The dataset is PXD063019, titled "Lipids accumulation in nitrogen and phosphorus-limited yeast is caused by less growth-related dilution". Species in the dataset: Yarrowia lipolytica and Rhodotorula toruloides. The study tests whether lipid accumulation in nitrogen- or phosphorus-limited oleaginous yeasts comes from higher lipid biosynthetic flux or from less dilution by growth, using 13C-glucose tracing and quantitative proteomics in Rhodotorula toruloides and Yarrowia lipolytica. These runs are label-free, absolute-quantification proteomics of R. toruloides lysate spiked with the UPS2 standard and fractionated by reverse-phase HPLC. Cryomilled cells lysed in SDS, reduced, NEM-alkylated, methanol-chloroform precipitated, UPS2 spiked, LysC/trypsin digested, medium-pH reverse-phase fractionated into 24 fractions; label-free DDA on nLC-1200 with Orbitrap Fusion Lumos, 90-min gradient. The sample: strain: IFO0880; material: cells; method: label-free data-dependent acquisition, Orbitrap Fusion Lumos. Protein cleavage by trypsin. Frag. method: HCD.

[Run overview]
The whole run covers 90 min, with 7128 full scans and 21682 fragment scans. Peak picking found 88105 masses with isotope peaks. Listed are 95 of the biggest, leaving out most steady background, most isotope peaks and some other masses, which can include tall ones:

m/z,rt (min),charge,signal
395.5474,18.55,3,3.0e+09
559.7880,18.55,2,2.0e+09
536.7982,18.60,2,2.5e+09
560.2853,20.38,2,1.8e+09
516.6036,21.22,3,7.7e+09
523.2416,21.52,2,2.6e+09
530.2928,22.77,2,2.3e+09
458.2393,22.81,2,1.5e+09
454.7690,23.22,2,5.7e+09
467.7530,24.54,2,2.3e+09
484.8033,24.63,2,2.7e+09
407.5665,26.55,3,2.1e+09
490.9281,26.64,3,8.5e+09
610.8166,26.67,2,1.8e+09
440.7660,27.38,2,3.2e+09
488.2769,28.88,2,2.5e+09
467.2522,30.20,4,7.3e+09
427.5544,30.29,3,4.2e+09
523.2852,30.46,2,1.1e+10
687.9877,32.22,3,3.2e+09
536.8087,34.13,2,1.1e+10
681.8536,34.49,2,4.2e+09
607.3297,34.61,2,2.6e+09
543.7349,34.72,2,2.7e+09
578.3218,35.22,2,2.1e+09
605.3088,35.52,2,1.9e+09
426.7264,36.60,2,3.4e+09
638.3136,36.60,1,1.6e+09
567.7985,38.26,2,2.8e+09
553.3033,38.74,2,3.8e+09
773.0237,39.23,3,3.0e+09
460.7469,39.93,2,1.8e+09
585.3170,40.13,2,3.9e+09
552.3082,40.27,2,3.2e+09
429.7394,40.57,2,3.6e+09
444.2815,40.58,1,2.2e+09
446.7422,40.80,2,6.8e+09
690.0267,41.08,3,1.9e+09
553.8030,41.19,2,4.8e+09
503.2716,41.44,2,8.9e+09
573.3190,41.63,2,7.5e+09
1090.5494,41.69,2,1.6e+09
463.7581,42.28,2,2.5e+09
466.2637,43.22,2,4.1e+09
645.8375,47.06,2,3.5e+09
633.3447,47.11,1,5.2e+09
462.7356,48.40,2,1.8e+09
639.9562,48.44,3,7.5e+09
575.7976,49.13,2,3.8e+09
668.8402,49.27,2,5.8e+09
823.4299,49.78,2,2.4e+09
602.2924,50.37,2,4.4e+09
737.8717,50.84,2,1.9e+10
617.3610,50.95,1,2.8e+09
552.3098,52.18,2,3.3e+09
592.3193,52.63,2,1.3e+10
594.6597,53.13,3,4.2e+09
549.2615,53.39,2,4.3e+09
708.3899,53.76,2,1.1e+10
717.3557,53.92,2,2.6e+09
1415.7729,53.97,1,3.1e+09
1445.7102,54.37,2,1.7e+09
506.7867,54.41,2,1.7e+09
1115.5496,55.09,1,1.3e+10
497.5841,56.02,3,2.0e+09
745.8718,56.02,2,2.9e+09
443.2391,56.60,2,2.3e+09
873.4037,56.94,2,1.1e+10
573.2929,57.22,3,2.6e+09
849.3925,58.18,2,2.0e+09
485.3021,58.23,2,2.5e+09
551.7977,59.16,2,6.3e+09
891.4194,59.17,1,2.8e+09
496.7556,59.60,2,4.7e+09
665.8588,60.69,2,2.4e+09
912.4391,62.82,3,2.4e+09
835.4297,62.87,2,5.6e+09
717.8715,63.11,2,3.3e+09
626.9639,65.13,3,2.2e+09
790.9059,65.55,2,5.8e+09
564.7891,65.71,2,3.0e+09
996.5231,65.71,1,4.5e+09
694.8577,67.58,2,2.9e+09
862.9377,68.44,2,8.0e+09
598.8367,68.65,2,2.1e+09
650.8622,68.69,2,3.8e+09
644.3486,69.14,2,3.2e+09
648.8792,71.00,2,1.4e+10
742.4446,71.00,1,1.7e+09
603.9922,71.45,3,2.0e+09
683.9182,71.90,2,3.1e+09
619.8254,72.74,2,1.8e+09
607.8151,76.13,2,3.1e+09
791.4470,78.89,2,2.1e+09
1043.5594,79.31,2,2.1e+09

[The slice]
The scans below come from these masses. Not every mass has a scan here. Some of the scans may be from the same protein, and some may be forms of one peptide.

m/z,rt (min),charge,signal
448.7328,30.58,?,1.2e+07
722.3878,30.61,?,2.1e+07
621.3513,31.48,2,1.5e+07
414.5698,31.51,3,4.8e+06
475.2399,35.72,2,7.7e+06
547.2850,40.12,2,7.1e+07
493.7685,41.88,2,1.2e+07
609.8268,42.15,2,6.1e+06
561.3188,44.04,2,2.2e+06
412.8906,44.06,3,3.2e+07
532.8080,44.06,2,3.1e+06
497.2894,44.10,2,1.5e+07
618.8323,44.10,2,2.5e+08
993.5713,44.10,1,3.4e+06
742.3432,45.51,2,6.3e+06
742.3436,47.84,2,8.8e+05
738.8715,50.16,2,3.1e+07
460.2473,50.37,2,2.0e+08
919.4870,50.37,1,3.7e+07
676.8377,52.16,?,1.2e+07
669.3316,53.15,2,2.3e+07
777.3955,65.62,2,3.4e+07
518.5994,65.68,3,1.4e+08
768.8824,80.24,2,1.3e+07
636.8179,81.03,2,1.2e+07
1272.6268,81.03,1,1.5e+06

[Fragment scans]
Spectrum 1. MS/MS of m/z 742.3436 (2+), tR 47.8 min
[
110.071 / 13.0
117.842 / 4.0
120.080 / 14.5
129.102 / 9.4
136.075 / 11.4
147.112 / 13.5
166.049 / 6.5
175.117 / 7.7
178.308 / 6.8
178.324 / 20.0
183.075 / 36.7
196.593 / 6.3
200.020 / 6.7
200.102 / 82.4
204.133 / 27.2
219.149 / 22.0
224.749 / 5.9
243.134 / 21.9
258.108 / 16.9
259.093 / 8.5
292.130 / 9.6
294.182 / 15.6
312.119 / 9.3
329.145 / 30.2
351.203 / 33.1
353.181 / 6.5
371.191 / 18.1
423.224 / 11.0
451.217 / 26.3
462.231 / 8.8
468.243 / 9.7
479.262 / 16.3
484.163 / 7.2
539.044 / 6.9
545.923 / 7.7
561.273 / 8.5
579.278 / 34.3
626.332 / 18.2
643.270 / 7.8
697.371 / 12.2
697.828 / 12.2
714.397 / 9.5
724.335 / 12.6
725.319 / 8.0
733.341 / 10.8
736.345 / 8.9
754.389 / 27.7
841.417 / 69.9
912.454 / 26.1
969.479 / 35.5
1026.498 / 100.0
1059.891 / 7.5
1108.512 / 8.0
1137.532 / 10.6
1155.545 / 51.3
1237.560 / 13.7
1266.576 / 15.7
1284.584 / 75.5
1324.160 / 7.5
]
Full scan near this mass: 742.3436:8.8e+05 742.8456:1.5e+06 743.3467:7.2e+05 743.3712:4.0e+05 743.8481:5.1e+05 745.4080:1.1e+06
Call: AQEEGGASGAFQFGK [99%]
Marked peaks:
m/z 120.080: immonium F
m/z 129.102: y1-H2O
m/z 147.112: y1
m/z 183.075: b2-NH3
m/z 200.102: b2
m/z 204.133: y2
m/z 258.108: internal QE
m/z 259.093: internal EE
m/z 312.119: b3-NH3
m/z 329.145: b3
m/z 351.203: y3
m/z 462.231: y4-NH3
m/z 479.262: y4
m/z 626.332: y5
m/z 643.270: b7
m/z 697.371: y6
m/z 697.828: y14-H2O++
m/z 733.341: prec-H2O++
m/z 754.389: y7
m/z 841.417: y8
m/z 912.454: y9
m/z 969.479: y10
m/z 1026.498: y11
m/z 1137.532: y12-H2O
m/z 1155.545: y12
m/z 1266.576: y13-H2O
m/z 1284.584: y13

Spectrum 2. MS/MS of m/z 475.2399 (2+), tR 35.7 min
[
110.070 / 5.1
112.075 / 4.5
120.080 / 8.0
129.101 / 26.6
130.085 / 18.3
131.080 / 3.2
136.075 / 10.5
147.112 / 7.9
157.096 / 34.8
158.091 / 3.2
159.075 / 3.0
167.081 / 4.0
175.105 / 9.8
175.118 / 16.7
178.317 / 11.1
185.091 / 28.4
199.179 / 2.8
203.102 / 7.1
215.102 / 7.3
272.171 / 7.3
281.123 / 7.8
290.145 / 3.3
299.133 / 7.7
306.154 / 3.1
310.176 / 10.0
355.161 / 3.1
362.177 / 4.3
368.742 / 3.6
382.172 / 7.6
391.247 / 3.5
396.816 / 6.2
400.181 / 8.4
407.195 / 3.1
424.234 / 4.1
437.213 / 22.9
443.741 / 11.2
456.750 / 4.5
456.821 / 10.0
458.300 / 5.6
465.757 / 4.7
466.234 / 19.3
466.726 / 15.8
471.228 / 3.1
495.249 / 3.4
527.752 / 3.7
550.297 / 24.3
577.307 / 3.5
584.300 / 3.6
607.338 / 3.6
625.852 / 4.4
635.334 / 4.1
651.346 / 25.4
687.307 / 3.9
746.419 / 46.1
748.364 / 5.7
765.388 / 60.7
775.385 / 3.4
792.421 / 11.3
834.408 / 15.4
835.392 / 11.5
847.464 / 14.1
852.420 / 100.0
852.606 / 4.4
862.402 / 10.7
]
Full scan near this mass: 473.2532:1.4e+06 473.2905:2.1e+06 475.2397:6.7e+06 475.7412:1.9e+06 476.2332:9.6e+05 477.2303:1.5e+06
Call: PSNTIFDR [99%]
Marked peaks:
m/z 120.080: immonium F
m/z 157.096: a2
m/z 158.091: y1-NH3
m/z 167.081: b2-H2O
m/z 175.118: y1
m/z 185.091: b2
m/z 281.123: b3-H2O
m/z 290.145: y2
m/z 299.133: b3
m/z 382.172: b4-H2O
m/z 400.181: b4
m/z 437.213: y3
m/z 466.234: prec-H2O++
m/z 466.726: prec-NH3++
m/z 550.297: y4
m/z 651.346: y5
m/z 748.364: y6-NH3
m/z 765.388: y6
m/z 834.408: y7-H2O
m/z 835.392: y7-NH3
m/z 852.420: y7

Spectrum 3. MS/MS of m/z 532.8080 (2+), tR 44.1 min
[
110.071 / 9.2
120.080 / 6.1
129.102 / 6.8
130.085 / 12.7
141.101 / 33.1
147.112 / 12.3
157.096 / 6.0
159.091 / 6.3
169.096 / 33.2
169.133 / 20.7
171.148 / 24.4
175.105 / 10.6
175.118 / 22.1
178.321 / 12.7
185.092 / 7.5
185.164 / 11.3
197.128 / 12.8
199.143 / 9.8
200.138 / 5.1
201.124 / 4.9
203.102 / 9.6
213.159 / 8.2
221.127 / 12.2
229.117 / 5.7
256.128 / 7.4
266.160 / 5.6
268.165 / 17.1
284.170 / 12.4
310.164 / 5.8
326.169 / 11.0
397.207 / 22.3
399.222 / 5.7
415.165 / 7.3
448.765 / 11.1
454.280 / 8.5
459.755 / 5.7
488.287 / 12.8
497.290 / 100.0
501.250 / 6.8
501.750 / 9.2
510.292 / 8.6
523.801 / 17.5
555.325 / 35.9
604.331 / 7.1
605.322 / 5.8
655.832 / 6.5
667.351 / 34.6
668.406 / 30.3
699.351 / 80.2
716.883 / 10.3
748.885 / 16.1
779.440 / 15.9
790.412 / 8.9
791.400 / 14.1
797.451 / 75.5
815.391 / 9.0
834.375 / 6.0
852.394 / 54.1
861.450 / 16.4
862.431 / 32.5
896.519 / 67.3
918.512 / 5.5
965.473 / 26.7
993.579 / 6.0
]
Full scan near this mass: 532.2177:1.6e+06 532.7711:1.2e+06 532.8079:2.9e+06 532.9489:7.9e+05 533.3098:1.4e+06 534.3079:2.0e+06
Call: APVEITGLHK [99%]
Marked peaks:
m/z 110.071: immonium H
m/z 129.102: y1-H2O
m/z 130.085: y1-NH3
m/z 141.101: a2
m/z 147.112: y1
m/z 169.096: b2
m/z 169.133: internal PV-CO
m/z 197.128: internal PV
m/z 201.124: internal VE-CO
m/z 229.117: internal VE
m/z 266.160: y2-H2O
m/z 268.165: b3
m/z 284.170: y2
m/z 326.169: internal PVE
m/z 397.207: b4
m/z 399.222: y7++
m/z 448.765: y8++
m/z 454.280: y4
m/z 459.755: b9++
m/z 488.287: y9-H2O++
m/z 497.290: y9++
m/z 510.292: b5
m/z 523.801: prec-H2O++
m/z 555.325: y5
m/z 668.406: y6
m/z 779.440: y7-H2O
m/z 797.451: y7
m/z 896.519: y8
m/z 918.512: b9
m/z 993.579: y9

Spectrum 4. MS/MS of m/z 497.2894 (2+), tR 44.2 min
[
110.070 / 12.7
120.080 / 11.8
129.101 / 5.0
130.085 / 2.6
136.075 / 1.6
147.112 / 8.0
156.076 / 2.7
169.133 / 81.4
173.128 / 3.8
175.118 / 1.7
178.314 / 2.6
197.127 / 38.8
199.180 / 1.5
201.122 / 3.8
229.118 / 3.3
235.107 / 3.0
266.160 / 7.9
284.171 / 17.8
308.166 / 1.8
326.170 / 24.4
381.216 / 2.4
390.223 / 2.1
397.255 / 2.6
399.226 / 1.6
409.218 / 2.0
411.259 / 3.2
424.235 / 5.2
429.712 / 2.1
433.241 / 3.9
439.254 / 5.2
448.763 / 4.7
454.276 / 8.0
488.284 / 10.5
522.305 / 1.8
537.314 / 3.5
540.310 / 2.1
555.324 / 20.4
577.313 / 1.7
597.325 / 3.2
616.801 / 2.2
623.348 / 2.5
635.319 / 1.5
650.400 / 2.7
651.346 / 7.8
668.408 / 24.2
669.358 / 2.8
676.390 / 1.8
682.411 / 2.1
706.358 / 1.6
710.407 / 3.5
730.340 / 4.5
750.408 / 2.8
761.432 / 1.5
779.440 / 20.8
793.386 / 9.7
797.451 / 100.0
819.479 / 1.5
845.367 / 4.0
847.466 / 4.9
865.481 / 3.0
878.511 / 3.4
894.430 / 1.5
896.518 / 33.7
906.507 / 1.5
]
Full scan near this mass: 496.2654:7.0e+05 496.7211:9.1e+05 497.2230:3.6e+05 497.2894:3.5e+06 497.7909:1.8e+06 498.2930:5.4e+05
Against scan 3, this peptide measures about 71.04 Da lighter. Shared peaks include that scan's y2, y4, y5, y6, y7, y7++, y8 and y8++. Shifted by that mass, divided by the ion's charge: that scan's b3 to 197.127 (b2 here), b4 to 326.170 (b3 here), b5 to 439.254 (b4 here), b9 to 847.466 (b8 here), b9++ to 424.235 (b8++ here).
Call: PVEITGLHK [99%]
Marked peaks:
m/z 110.070: immonium H
m/z 129.101: y1-H2O
m/z 130.085: y1-NH3
m/z 147.112: y1
m/z 169.133: a2
m/z 197.127: b2
m/z 201.122: internal VE-CO
m/z 229.118: internal VE
m/z 266.160: y2-H2O
m/z 284.171: y2
m/z 326.170: b3
m/z 390.223: y7-H2O++
m/z 397.255: y3
m/z 399.226: y7++
m/z 409.218: internal TGLH
m/z 411.259: a4
m/z 424.235: b8++
m/z 439.254: b4
m/z 448.763: y8++
m/z 454.276: y4
m/z 488.284: prec-H2O++
m/z 537.314: y5-H2O
m/z 555.324: y5
m/z 597.325: b6
m/z 650.400: y6-H2O
m/z 668.408: y6
m/z 682.411: a7
m/z 710.407: b7
m/z 779.440: y7-H2O
m/z 797.451: y7
m/z 847.466: b8
m/z 878.511: y8-H2O
m/z 896.518: y8

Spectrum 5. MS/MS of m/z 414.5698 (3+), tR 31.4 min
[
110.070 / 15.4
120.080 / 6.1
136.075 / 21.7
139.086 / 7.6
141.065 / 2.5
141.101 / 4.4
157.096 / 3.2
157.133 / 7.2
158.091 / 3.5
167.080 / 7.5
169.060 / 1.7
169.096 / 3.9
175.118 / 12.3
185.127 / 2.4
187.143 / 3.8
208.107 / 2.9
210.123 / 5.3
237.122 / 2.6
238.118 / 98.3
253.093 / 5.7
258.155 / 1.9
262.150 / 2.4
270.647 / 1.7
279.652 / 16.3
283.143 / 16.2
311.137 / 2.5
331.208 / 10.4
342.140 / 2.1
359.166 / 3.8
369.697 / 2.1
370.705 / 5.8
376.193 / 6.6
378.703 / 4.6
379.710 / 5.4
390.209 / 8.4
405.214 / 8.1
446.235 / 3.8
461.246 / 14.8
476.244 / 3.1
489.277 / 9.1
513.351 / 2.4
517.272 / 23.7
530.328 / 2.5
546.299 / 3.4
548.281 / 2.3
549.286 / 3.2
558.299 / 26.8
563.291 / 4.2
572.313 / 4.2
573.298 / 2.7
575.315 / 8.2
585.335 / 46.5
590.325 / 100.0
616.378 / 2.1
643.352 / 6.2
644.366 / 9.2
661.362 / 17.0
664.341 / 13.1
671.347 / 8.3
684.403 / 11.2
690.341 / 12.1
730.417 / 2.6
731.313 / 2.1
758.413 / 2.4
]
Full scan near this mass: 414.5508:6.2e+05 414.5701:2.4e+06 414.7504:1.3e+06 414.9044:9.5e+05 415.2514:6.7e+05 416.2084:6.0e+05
Call: TRLVDVPASQR [99%]
Marked peaks:
m/z 158.091: y1-NH3
m/z 175.118: y1
m/z 258.155: b2
m/z 270.647: y5-H2O++
m/z 279.652: y5++
m/z 390.209: y3
m/z 461.246: y4
m/z 558.299: y5
m/z 585.335: b5
m/z 684.403: b6

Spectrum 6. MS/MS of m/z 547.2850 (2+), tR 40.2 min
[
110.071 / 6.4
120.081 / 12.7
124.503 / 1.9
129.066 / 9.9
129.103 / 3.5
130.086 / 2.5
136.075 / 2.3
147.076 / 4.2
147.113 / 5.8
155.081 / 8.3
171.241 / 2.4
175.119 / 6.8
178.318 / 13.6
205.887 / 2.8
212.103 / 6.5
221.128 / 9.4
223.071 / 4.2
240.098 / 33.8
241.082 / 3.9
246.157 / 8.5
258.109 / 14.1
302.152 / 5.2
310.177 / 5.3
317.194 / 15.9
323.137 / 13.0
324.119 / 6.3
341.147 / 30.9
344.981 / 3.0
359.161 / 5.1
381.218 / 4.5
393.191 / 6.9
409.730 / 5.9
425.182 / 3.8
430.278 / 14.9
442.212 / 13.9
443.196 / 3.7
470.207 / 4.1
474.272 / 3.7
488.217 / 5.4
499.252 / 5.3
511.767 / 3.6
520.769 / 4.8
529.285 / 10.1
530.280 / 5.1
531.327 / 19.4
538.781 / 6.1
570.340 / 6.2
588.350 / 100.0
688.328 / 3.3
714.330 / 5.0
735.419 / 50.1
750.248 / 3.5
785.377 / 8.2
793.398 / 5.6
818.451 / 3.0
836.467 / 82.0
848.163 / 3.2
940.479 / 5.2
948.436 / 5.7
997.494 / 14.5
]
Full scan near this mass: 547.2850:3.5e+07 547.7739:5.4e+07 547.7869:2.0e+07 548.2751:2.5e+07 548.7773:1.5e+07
Call: EQTFGTLAAR [99%]
Marked peaks:
m/z 120.081: immonium F
m/z 175.119: y1
m/z 240.098: b2-H2O
m/z 241.082: b2-NH3
m/z 246.157: y2
m/z 258.109: b2
m/z 317.194: y3
m/z 341.147: b3-H2O
m/z 359.161: b3
m/z 409.730: y8-H2O++
m/z 430.278: y4
m/z 488.217: b4-H2O
m/z 531.327: y5
m/z 570.340: y6-H2O
m/z 588.350: y6
m/z 735.419: y7
m/z 818.451: y8-H2O
m/z 836.467: y8

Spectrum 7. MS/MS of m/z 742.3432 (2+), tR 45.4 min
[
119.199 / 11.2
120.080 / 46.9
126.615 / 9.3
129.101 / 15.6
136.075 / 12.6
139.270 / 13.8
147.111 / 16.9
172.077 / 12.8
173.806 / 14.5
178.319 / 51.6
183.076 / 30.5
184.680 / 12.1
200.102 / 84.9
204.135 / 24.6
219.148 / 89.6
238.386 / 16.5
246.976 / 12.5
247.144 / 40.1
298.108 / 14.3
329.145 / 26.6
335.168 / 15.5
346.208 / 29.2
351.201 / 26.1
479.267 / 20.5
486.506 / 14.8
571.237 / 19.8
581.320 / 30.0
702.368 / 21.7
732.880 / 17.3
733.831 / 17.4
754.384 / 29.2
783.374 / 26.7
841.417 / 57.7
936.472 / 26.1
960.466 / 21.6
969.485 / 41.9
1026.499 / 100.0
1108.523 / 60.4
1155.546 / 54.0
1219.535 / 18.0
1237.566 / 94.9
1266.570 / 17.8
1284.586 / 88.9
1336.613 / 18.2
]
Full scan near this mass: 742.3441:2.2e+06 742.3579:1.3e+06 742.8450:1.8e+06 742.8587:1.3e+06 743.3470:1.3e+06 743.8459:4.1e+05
The same precursor as scan 1, but 2 min earlier. Recurring here: scan 1's y3, y4, y7, y8, y10, y11, y12 and y13.
Call: AQEEGGASGAFQFGK [99%]
Marked peaks:
m/z 120.080: immonium F
m/z 129.101: y1-H2O
m/z 147.111: y1
m/z 183.076: b2-NH3
m/z 200.102: b2
m/z 204.135: y2
m/z 329.145: b3
m/z 351.201: y3
m/z 479.267: y4
m/z 733.831: prec-NH3++
m/z 754.384: y7
m/z 841.417: y8
m/z 969.485: y10
m/z 1026.499: y11
m/z 1155.546: y12
m/z 1266.570: y13-H2O
m/z 1284.586: y13
Further peaks fit a co-eluting peptide: FVEGDAYDQIAQK [z=2] - b2 247.144, y3 346.208, y8 936.472, y10 1108.523, y11 1237.566

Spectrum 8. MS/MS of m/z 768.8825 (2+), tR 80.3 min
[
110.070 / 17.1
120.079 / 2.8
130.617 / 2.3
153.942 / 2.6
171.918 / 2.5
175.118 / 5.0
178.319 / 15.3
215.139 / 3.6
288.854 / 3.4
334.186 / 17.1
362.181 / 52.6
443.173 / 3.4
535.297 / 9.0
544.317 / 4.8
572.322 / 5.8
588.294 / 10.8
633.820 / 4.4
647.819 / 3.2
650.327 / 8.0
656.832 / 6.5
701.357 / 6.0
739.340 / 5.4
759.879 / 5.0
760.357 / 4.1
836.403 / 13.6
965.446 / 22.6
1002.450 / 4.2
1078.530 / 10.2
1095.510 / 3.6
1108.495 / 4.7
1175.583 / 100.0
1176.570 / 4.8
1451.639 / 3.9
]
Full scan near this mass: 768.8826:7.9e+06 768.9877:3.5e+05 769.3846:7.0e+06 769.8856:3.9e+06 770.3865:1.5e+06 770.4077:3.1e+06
Call: [-17.0265]-QLHPIEWDNFVR [99%]
Marked peaks:
m/z 110.070: immonium H
m/z 120.079: immonium F
m/z 175.118: y1
m/z 334.186: a3
m/z 362.181: b3
m/z 535.297: y4
m/z 572.322: b5
m/z 588.294: y9++
m/z 647.819: y10-H2O++
m/z 650.327: y5
m/z 656.832: y10++
m/z 701.357: b6
m/z 759.879: prec-H2O++
m/z 836.403: y6
m/z 965.446: y7
m/z 1078.530: y8
m/z 1175.583: y9

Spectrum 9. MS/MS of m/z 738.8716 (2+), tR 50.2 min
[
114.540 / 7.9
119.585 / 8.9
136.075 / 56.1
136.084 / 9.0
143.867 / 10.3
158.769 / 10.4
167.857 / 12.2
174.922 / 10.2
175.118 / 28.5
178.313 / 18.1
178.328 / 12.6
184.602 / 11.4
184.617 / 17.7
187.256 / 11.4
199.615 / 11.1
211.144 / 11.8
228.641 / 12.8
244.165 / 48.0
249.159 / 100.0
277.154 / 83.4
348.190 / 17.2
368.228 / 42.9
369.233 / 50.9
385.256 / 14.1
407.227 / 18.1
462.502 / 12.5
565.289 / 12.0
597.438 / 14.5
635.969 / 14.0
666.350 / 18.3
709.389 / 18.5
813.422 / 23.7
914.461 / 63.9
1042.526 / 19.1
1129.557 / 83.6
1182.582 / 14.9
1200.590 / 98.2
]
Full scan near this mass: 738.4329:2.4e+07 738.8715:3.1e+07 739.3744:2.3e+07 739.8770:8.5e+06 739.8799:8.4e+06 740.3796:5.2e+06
Call: YLASQTFTASYPK [99%]
Marked peaks:
m/z 136.075: immonium Y
m/z 244.165: y2
m/z 249.159: a2
m/z 277.154: b2
m/z 348.190: b3
m/z 407.227: y3
m/z 565.289: y5
m/z 666.350: y6
m/z 813.422: y7
m/z 914.461: y8
m/z 1042.526: y9
m/z 1129.557: y10
m/z 1182.582: y11-H2O
m/z 1200.590: y11

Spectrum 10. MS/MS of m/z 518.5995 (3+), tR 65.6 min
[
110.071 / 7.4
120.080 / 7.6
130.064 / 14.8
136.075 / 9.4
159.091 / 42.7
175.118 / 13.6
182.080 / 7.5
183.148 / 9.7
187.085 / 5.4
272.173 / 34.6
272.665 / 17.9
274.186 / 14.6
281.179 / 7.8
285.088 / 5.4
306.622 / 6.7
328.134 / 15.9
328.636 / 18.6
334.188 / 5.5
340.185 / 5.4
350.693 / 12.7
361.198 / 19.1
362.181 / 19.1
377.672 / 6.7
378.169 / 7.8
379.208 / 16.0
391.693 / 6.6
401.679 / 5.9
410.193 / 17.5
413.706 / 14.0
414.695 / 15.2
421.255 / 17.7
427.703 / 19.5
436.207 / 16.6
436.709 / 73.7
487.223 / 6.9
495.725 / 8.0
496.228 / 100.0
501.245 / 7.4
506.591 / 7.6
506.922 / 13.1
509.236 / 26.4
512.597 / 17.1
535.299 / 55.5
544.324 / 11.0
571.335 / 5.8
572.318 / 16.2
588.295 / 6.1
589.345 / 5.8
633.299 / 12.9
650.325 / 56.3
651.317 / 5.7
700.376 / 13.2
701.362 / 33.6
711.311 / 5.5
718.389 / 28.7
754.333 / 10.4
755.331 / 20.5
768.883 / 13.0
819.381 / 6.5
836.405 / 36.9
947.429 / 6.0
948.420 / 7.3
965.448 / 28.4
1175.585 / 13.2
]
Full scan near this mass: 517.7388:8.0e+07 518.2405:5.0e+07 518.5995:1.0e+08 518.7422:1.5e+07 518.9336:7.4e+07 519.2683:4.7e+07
Against scan 8, this peptide measures about 17.03 Da heavier. The peaks in common include scan 8's y1, y4, y5, y6, y7, y9 and y9++. Moved by the same mass: scan 8's b3 to 379.208, b5 to 589.345, b6 to 718.389.
Call: QLHPIEWDNFVR [99%]
Marked peaks:
m/z 110.071: immonium H
m/z 120.080: immonium F
m/z 159.091: immonium W
m/z 175.118: y1
m/z 274.186: y2
m/z 340.185: internal PIE
m/z 350.693: b6-H2O++
m/z 361.198: b3-H2O
m/z 362.181: b3-NH3
m/z 379.208: b3
m/z 410.193: y6-NH3++
m/z 421.255: y3
m/z 501.245: b8-H2O++
m/z 512.597: prec-H2O+++
m/z 535.299: y4
m/z 571.335: b5-H2O
m/z 572.318: b5-NH3
m/z 588.295: y9++
m/z 589.345: b5
m/z 633.299: y5-NH3
m/z 650.325: y5
m/z 700.376: b6-H2O
m/z 701.362: b6-NH3
m/z 718.389: b6
m/z 755.331: internal PIEWDN
m/z 819.381: y6-NH3
m/z 836.405: y6
m/z 947.429: y7-H2O
m/z 948.420: y7-NH3
m/z 965.448: y7
m/z 1175.585: y9

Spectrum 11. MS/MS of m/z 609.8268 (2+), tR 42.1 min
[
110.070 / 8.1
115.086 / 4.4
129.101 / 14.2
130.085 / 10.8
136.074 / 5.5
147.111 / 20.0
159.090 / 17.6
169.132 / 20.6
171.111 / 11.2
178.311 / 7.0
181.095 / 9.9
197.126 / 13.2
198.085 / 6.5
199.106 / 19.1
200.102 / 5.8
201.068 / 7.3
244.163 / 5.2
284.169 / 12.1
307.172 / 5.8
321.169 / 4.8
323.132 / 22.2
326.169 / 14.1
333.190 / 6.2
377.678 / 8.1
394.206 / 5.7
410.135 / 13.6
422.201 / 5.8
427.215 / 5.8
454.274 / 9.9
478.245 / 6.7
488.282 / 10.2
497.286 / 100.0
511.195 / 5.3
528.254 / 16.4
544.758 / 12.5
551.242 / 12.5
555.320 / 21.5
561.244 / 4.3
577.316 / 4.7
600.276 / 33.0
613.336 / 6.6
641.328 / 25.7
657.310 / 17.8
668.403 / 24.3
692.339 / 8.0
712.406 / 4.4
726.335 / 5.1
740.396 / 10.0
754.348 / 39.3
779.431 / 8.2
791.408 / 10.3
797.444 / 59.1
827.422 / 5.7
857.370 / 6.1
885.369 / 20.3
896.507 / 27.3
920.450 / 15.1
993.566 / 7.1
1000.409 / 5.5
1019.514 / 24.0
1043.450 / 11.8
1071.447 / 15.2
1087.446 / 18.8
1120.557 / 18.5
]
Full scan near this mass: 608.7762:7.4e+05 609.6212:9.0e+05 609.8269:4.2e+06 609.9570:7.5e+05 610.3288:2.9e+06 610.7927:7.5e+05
Compared with scan 3, the neutral mass is about 154.04 Da heavier. The peaks in common include scan 3's y2, y4, y5, y6, y7, y8, y9 and y9++. Moved by the same mass: scan 3's b2 to 323.132 (b4 here), b3 to 422.201 (b5 here), b4 to 551.242 (b6 here).
Call: D[-18.0106]GAPVEITGLHK [85%]
Marked peaks:
m/z 110.070: immonium H
m/z 129.101: y1-H2O
m/z 130.085: y1-NH3
m/z 147.111: y1
m/z 198.085: a3
m/z 284.169: y2
m/z 323.132: b4
m/z 326.169: internal PVE
m/z 394.206: a5
m/z 422.201: b5
m/z 454.274: y4
m/z 488.282: y9-H2O++
m/z 497.286: y9++
m/z 551.242: b6
m/z 555.320: y5
m/z 668.403: y6
m/z 779.431: y7-H2O
m/z 797.444: y7
m/z 896.507: y8
m/z 993.566: y9

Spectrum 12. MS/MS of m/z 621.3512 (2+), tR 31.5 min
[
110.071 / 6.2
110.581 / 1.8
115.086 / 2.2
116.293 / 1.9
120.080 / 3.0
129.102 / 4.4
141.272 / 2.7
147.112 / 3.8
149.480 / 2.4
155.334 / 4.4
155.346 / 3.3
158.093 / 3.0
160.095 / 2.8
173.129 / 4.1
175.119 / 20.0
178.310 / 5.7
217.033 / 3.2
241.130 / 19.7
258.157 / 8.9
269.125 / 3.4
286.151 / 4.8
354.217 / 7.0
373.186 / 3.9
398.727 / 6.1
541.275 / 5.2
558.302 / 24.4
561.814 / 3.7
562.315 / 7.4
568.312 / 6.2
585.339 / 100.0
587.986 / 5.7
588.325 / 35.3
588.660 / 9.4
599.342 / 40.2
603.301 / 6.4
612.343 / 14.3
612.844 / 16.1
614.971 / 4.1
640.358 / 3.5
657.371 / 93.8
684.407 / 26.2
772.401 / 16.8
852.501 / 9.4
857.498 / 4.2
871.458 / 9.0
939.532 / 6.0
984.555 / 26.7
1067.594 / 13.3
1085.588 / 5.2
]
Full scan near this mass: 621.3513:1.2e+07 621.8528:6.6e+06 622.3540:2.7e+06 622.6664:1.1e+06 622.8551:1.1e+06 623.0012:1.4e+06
Same neutral mass as scan 5, in a different charge state and at about the same time. Shared peaks include scan 5's b2, b5, b6, y1 and y5.
Call: TRLVDVPASQR [99%]
Marked peaks:
m/z 158.093: y1-NH3
m/z 175.119: y1
m/z 241.130: b2-NH3
m/z 258.157: b2
m/z 286.151: y2-NH3
m/z 354.217: b3-NH3
m/z 373.186: y3-NH3
m/z 541.275: y5-NH3
m/z 558.302: y5
m/z 562.315: y10-NH3++
m/z 568.312: b5-NH3
m/z 585.339: b5
m/z 612.343: prec-H2O++
m/z 612.844: prec-NH3++
m/z 657.371: y6
m/z 684.407: b6
m/z 772.401: y7
m/z 852.501: b8
m/z 871.458: y8
m/z 939.532: b9
m/z 984.555: y9
m/z 1067.594: b10

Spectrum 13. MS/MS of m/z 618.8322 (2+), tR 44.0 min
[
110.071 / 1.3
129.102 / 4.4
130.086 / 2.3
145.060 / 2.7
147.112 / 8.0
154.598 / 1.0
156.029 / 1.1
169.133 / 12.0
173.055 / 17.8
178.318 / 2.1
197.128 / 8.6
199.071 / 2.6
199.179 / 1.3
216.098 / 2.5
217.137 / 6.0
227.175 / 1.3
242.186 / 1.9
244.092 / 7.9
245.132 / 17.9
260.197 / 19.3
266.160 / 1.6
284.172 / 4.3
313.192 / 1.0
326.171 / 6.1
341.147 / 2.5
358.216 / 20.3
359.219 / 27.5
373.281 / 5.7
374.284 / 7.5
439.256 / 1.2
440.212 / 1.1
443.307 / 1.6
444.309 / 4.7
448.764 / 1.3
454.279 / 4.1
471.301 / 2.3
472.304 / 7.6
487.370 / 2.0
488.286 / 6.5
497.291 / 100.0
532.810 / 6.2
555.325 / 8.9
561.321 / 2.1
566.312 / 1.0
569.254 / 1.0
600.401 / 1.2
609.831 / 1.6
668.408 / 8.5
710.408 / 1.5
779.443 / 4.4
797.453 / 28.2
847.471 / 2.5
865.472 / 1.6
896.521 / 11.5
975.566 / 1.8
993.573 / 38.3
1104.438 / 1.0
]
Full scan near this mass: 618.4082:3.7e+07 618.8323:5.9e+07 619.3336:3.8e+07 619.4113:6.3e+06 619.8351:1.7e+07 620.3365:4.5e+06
Against scan 11, the neutral mass is about 18.01 Da heavier. The peaks in common include that scan's y2, y4, y5, y6, y7, y8, y9 and y9++. Shifted by that mass: scan 11's b4 to 341.147, b5 to 440.212, b6 to 569.254.
Call: DGAPVEITGLHK [99%]
Marked peaks:
m/z 110.071: immonium H
m/z 129.102: y1-H2O
m/z 130.086: y1-NH3
m/z 145.060: a2
m/z 147.112: y1
m/z 169.133: internal PV-CO
m/z 173.055: b2
m/z 197.128: internal PV
m/z 216.098: a3
m/z 244.092: b3
m/z 266.160: y2-H2O
m/z 284.172: y2
m/z 326.171: internal PVE
m/z 341.147: b4
m/z 439.256: internal PVEI
m/z 440.212: b5
m/z 448.764: y8++
m/z 454.279: y4
m/z 488.286: y9-H2O++
m/z 497.291: y9++
m/z 532.810: y10++
m/z 555.325: y5
m/z 561.321: y11++
m/z 569.254: b6
m/z 609.831: prec-H2O++
m/z 668.408: y6
m/z 779.443: y7-H2O
m/z 797.453: y7
m/z 896.521: y8
m/z 975.566: y9-H2O
m/z 993.573: y9

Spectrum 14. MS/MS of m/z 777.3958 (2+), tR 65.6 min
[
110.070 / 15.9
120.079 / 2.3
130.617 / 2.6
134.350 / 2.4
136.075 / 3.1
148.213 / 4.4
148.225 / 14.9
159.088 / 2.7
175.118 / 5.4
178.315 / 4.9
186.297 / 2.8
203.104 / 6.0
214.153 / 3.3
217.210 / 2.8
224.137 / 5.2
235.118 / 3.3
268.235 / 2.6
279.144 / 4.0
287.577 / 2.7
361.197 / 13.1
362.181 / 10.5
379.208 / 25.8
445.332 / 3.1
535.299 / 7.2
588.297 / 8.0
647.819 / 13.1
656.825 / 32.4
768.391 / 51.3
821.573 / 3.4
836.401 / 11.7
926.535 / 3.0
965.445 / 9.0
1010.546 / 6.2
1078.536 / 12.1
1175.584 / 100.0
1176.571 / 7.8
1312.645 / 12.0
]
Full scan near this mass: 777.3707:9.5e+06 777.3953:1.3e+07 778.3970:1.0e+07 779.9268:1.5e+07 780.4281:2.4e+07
Same neutral mass as scan 10, in a different charge state and at about the same time. The peaks in common include that scan's b3, y1, y4, y6, y7, y9 and y9++.
Call: QLHPIEWDNFVR [99%]
Marked peaks:
m/z 110.070: immonium H
m/z 120.079: immonium F
m/z 175.118: y1
m/z 214.153: a2
m/z 224.137: b2-H2O
m/z 235.118: internal HP
m/z 361.197: b3-H2O
m/z 362.181: b3-NH3
m/z 379.208: b3
m/z 535.299: y4
m/z 588.297: y9++
m/z 647.819: y10-H2O++
m/z 656.825: y10++
m/z 768.391: prec-H2O++
m/z 836.401: y6
m/z 965.445: y7
m/z 1078.536: y8
m/z 1175.584: y9
m/z 1312.645: y10

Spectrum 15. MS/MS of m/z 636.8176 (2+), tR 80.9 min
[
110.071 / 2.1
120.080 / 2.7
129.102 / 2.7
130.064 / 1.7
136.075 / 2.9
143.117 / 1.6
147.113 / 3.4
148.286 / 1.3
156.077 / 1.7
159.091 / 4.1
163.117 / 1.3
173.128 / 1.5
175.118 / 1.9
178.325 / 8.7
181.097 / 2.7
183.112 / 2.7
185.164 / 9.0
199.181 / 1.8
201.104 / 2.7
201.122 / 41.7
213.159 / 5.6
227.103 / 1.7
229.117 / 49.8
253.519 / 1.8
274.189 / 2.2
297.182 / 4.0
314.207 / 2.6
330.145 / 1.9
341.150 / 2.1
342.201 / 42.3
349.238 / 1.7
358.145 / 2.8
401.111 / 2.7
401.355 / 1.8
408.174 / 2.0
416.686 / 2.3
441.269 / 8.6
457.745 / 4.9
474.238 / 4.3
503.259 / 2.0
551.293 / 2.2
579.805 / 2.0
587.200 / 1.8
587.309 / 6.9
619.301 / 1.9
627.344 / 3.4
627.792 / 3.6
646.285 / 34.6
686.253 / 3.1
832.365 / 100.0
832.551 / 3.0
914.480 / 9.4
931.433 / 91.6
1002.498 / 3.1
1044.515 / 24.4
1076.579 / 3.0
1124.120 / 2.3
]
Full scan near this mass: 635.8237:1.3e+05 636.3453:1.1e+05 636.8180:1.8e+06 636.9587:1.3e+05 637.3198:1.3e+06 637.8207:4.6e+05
Call: DLIVWGDC[+125.0477]VK [99%]
Marked peaks:
m/z 129.102: y1-H2O
m/z 147.113: y1
m/z 159.091: immonium W
m/z 185.164: internal IV-CO
m/z 201.122: a2
m/z 213.159: internal IV
m/z 229.117: b2
m/z 314.207: a3
m/z 342.201: b3
m/z 401.111: internal GDC[+125.0477]
m/z 408.174: y6-NH3++
m/z 416.686: y6++
m/z 441.269: b4
m/z 474.238: y3
m/z 627.344: b5
m/z 646.285: y5
m/z 832.365: y6
m/z 931.433: y7
m/z 1044.515: y8

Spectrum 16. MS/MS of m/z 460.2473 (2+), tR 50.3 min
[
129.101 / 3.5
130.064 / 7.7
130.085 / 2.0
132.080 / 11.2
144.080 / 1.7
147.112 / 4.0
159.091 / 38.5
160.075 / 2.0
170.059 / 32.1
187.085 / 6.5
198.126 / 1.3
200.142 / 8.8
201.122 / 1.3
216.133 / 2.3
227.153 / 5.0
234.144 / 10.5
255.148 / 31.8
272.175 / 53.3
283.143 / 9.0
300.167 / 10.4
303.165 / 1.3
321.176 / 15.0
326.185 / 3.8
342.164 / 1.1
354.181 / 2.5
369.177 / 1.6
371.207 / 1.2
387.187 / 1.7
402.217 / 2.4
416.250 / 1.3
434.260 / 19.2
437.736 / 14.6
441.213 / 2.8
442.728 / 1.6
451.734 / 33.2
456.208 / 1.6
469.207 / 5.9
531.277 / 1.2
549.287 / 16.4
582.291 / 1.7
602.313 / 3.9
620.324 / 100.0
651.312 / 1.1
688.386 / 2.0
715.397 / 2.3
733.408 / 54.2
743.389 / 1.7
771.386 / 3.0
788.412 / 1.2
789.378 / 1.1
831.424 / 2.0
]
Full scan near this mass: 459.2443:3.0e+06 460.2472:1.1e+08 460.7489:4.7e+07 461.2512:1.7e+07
Call: WLADLSSK [99%]
Marked peaks:
m/z 129.101: y1-H2O
m/z 130.085: y1-NH3
m/z 147.112: y1
m/z 159.091: immonium W
m/z 201.122: internal LS
m/z 216.133: y2-H2O
m/z 234.144: y2
m/z 272.175: a2
m/z 300.167: b2
m/z 303.165: y3-H2O
m/z 321.176: y3
m/z 371.207: b3
m/z 387.187: internal ADLS
m/z 416.250: y4-H2O
m/z 434.260: y4
m/z 451.734: prec-NH3++
m/z 531.277: y5-H2O
m/z 549.287: y5
m/z 602.313: y6-H2O
m/z 620.324: y6
m/z 715.397: y7-H2O
m/z 733.408: y7

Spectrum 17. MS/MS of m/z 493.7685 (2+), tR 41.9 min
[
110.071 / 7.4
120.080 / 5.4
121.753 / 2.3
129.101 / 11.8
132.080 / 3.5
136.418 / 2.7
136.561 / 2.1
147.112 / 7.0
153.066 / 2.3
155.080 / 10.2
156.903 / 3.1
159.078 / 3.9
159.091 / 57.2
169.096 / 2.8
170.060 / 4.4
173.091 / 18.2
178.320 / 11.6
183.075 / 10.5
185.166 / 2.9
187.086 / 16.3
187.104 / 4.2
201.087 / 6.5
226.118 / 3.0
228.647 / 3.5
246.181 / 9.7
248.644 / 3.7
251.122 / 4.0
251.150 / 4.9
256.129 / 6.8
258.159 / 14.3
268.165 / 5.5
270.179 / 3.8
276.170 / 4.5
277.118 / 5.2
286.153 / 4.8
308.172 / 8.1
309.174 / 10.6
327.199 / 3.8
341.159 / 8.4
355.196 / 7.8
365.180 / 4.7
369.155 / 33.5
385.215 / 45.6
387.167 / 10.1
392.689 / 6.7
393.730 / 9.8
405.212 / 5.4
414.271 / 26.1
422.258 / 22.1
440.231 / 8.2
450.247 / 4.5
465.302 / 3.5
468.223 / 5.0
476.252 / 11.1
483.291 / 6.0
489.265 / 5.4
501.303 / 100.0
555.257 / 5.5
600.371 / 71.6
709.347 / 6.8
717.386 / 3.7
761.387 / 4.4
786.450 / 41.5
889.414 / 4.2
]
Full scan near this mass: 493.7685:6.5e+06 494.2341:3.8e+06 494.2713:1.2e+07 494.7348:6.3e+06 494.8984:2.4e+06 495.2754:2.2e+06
Call: EAWVSPAVK [99%]
Marked peaks:
m/z 129.101: y1-H2O
m/z 147.112: y1
m/z 159.091: immonium W
m/z 169.096: internal PA
m/z 173.091: a2
m/z 183.075: b2-H2O
m/z 201.087: b2
m/z 246.181: y2
m/z 256.129: internal SPA
m/z 258.159: internal WV-CO
m/z 268.165: internal PAV
m/z 286.153: internal WV
m/z 355.196: internal VSPA
m/z 369.155: b3-H2O
m/z 385.215: y7-NH3++
m/z 387.167: b3
m/z 393.730: y7++
m/z 414.271: y4
m/z 468.223: b4-H2O
m/z 483.291: y5-H2O
m/z 501.303: y5
m/z 555.257: b5-H2O
m/z 600.371: y6
m/z 786.450: y7

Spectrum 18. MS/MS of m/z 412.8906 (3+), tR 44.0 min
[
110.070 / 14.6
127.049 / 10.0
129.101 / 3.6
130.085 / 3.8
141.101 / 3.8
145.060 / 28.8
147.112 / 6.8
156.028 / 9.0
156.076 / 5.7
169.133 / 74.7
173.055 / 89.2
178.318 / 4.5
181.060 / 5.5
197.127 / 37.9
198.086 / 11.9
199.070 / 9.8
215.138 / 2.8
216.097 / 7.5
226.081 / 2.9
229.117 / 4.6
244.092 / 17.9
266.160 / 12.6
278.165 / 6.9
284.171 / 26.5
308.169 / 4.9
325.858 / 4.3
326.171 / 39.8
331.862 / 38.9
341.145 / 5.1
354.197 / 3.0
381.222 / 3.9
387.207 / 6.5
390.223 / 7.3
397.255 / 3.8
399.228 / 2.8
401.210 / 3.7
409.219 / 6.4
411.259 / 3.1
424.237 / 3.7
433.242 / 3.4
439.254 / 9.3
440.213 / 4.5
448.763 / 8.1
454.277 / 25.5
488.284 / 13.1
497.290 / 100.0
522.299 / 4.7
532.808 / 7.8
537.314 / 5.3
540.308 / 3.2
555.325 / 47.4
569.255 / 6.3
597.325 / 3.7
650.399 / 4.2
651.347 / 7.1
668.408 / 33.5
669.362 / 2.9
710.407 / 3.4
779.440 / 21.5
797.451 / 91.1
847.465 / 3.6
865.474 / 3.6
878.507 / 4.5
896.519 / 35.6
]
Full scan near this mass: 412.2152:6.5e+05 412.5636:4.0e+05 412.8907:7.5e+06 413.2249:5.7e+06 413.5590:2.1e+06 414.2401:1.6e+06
Same neutral mass as scan 13, at another charge and at about the same time. Recurring here: scan 13's y4, y5, y6, y7, y8, y8++, y9++ and y10++.
Call: DGAPVEITGLHK [99%]
Marked peaks:
m/z 110.070: immonium H
m/z 129.101: y1-H2O
m/z 130.085: y1-NH3
m/z 145.060: a2
m/z 147.112: y1
m/z 169.133: internal PV-CO
m/z 173.055: b2
m/z 197.127: internal PV
m/z 215.138: internal IT
m/z 216.097: a3
m/z 226.081: b3-H2O
m/z 229.117: internal VE
m/z 244.092: b3
m/z 266.160: y2-H2O
m/z 278.165: y5++
m/z 284.171: y2
m/z 308.169: internal GLH
m/z 326.171: internal PVE
m/z 331.862: y9+++
m/z 341.145: b4
m/z 390.223: y7-H2O++
m/z 397.255: y3
m/z 399.228: y7++
m/z 409.219: internal TGLH
m/z 439.254: internal PVEI
m/z 440.213: b5
m/z 448.763: y8++
m/z 454.277: y4
m/z 488.284: y9-H2O++
m/z 497.290: y9++
m/z 532.808: y10++
m/z 537.314: y5-H2O
m/z 555.325: y5
m/z 569.255: b6
m/z 597.325: internal PVEITG
m/z 650.399: y6-H2O
m/z 668.408: y6
m/z 779.440: y7-H2O
m/z 797.451: y7
m/z 878.507: y8-H2O
m/z 896.519: y8

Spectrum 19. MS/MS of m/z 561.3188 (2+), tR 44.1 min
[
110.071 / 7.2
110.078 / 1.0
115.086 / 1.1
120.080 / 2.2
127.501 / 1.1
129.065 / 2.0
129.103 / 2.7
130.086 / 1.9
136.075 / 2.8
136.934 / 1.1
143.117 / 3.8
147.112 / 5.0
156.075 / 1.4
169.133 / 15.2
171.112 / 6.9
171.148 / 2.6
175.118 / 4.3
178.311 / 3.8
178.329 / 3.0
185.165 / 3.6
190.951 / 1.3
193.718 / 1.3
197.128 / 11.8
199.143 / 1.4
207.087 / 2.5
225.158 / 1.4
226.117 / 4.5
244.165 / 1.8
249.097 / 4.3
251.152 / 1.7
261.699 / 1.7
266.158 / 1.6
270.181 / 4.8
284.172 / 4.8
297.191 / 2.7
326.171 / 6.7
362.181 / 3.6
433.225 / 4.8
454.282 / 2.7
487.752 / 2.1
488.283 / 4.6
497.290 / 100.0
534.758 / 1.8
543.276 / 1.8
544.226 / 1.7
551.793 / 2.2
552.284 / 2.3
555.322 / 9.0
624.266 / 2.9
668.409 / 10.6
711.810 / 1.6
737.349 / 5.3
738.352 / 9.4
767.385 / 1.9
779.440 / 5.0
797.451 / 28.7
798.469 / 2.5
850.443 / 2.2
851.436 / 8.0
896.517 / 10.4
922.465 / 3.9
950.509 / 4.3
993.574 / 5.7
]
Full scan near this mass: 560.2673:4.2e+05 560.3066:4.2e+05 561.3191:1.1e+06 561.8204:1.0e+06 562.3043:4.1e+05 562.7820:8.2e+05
Against scan 3, the neutral mass is about 57.02 Da heavier. The two peak together, so the shorter may have broken off the longer in the ion source. Recurring here: scan 3's y2, y4, y5, y6, y7, y8, y9 and y9++. Moved by the same mass: scan 3's b2 to 226.117 (b3 here).
Call: GAPVEITGLHK [99%]
Marked peaks:
m/z 110.071: immonium H
m/z 129.065: b2
m/z 129.103: y1-H2O
m/z 130.086: y1-NH3
m/z 143.117: internal GL-CO
m/z 147.112: y1
m/z 169.133: internal PV-CO
m/z 171.112: internal GL
m/z 197.128: internal PV
m/z 226.117: b3
m/z 251.152: internal LH
m/z 284.172: y2
m/z 326.171: internal PVE
m/z 454.282: y4
m/z 488.283: y9-H2O++
m/z 497.290: y9++
m/z 555.322: y5
m/z 668.409: y6
m/z 779.440: y7-H2O
m/z 797.451: y7
m/z 896.517: y8
m/z 993.574: y9

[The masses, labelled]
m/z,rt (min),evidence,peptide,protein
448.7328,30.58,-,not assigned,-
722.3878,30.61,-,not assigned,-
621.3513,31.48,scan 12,TRLVDVPASQR,"1,3-beta-glucan synthase (A0A2T0A5D3)"
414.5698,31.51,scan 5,TRLVDVPASQR,"1,3-beta-glucan synthase (A0A2T0A5D3)"
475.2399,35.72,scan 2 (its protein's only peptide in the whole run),PSNTIFDR,Exocyst complex component Sec10-domain containing protein (A0A2T0AA71) (rests on one peptide)
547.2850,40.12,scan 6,EQTFGTLAAR,"1,3-beta-glucan synthase (A0A2T0A5D3)"
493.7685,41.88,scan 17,EAWVSPAVK,Glycogen debranching enzyme (A0A0K3C9R9)
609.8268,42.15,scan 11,D[-18.0106]GAPVEITGLHK,Glycogen debranching enzyme (A0A0K3C9R9)
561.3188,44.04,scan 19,GAPVEITGLHK,Glycogen debranching enzyme (A0A0K3C9R9)
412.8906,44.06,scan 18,DGAPVEITGLHK,Glycogen debranching enzyme (A0A0K3C9R9)
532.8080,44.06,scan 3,APVEITGLHK,Glycogen debranching enzyme (A0A0K3C9R9)
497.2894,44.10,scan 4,PVEITGLHK,Glycogen debranching enzyme (A0A0K3C9R9)
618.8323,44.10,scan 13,DGAPVEITGLHK,Glycogen debranching enzyme (A0A0K3C9R9)
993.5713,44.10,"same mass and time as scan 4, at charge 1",PVEITGLHK,Glycogen debranching enzyme (A0A0K3C9R9)
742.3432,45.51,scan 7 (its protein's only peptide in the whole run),AQEEGGASGAFQFGK,BY PROTMAP: gi|472587753|gb|EMS25249.1| pre-mRNA-splicing factor RBM22/SLT11 [Rhodosporidium toruloides NP11] gi|647398813|emb|CDR43047.1| RHTO0S07e07272g1_1 [Rhodosporidium toruloides] (A0A0K3CHA3) (rests on one peptide)
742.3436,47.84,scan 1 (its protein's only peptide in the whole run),AQEEGGASGAFQFGK,BY PROTMAP: gi|472587753|gb|EMS25249.1| pre-mRNA-splicing factor RBM22/SLT11 [Rhodosporidium toruloides NP11] gi|647398813|emb|CDR43047.1| RHTO0S07e07272g1_1 [Rhodosporidium toruloides] (A0A0K3CHA3) (rests on one peptide)
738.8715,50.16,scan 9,YLASQTFTASYPK,"1,3-beta-glucan synthase (A0A2T0A5D3)"
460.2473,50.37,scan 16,WLADLSSK,Glycogen debranching enzyme (A0A0K3C9R9)
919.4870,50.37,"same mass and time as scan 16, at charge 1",WLADLSSK,Glycogen debranching enzyme (A0A0K3C9R9)
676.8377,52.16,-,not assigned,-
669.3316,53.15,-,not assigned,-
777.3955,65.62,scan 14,QLHPIEWDNFVR,"1,3-beta-glucan synthase (A0A2T0A5D3)"
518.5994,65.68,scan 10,QLHPIEWDNFVR,"1,3-beta-glucan synthase (A0A2T0A5D3)"
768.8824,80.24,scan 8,[-17.0265]-QLHPIEWDNFVR,"1,3-beta-glucan synthase (A0A2T0A5D3)"
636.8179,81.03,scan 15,DLIVWGDC[+125.0477]VK,Glycogen debranching enzyme (A0A0K3C9R9)
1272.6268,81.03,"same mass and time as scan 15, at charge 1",DLIVWGDC[+125.0477]VK,Glycogen debranching enzyme (A0A0K3C9R9)

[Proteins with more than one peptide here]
- Scans 3, 4, 11, 13, 15, 16, 17, 18 and 19: 7 peptides of Glycogen debranching enzyme (FGENESH: predicted gene_2.643, A0A0K3C9R9). These scans cover residues 387-395, 571-580, 1329-1340 and 1345-1352 of its 1598 residues.
- Scans 5, 6, 8, 9, 10, 12 and 14: 4 peptides of 1,3-beta-glucan synthase (AAT19DRAFT_15984, A0A2T0A5D3). These scans cover residues 369-379, 550-562, 828-839 and 1112-1121 of its 1763 residues.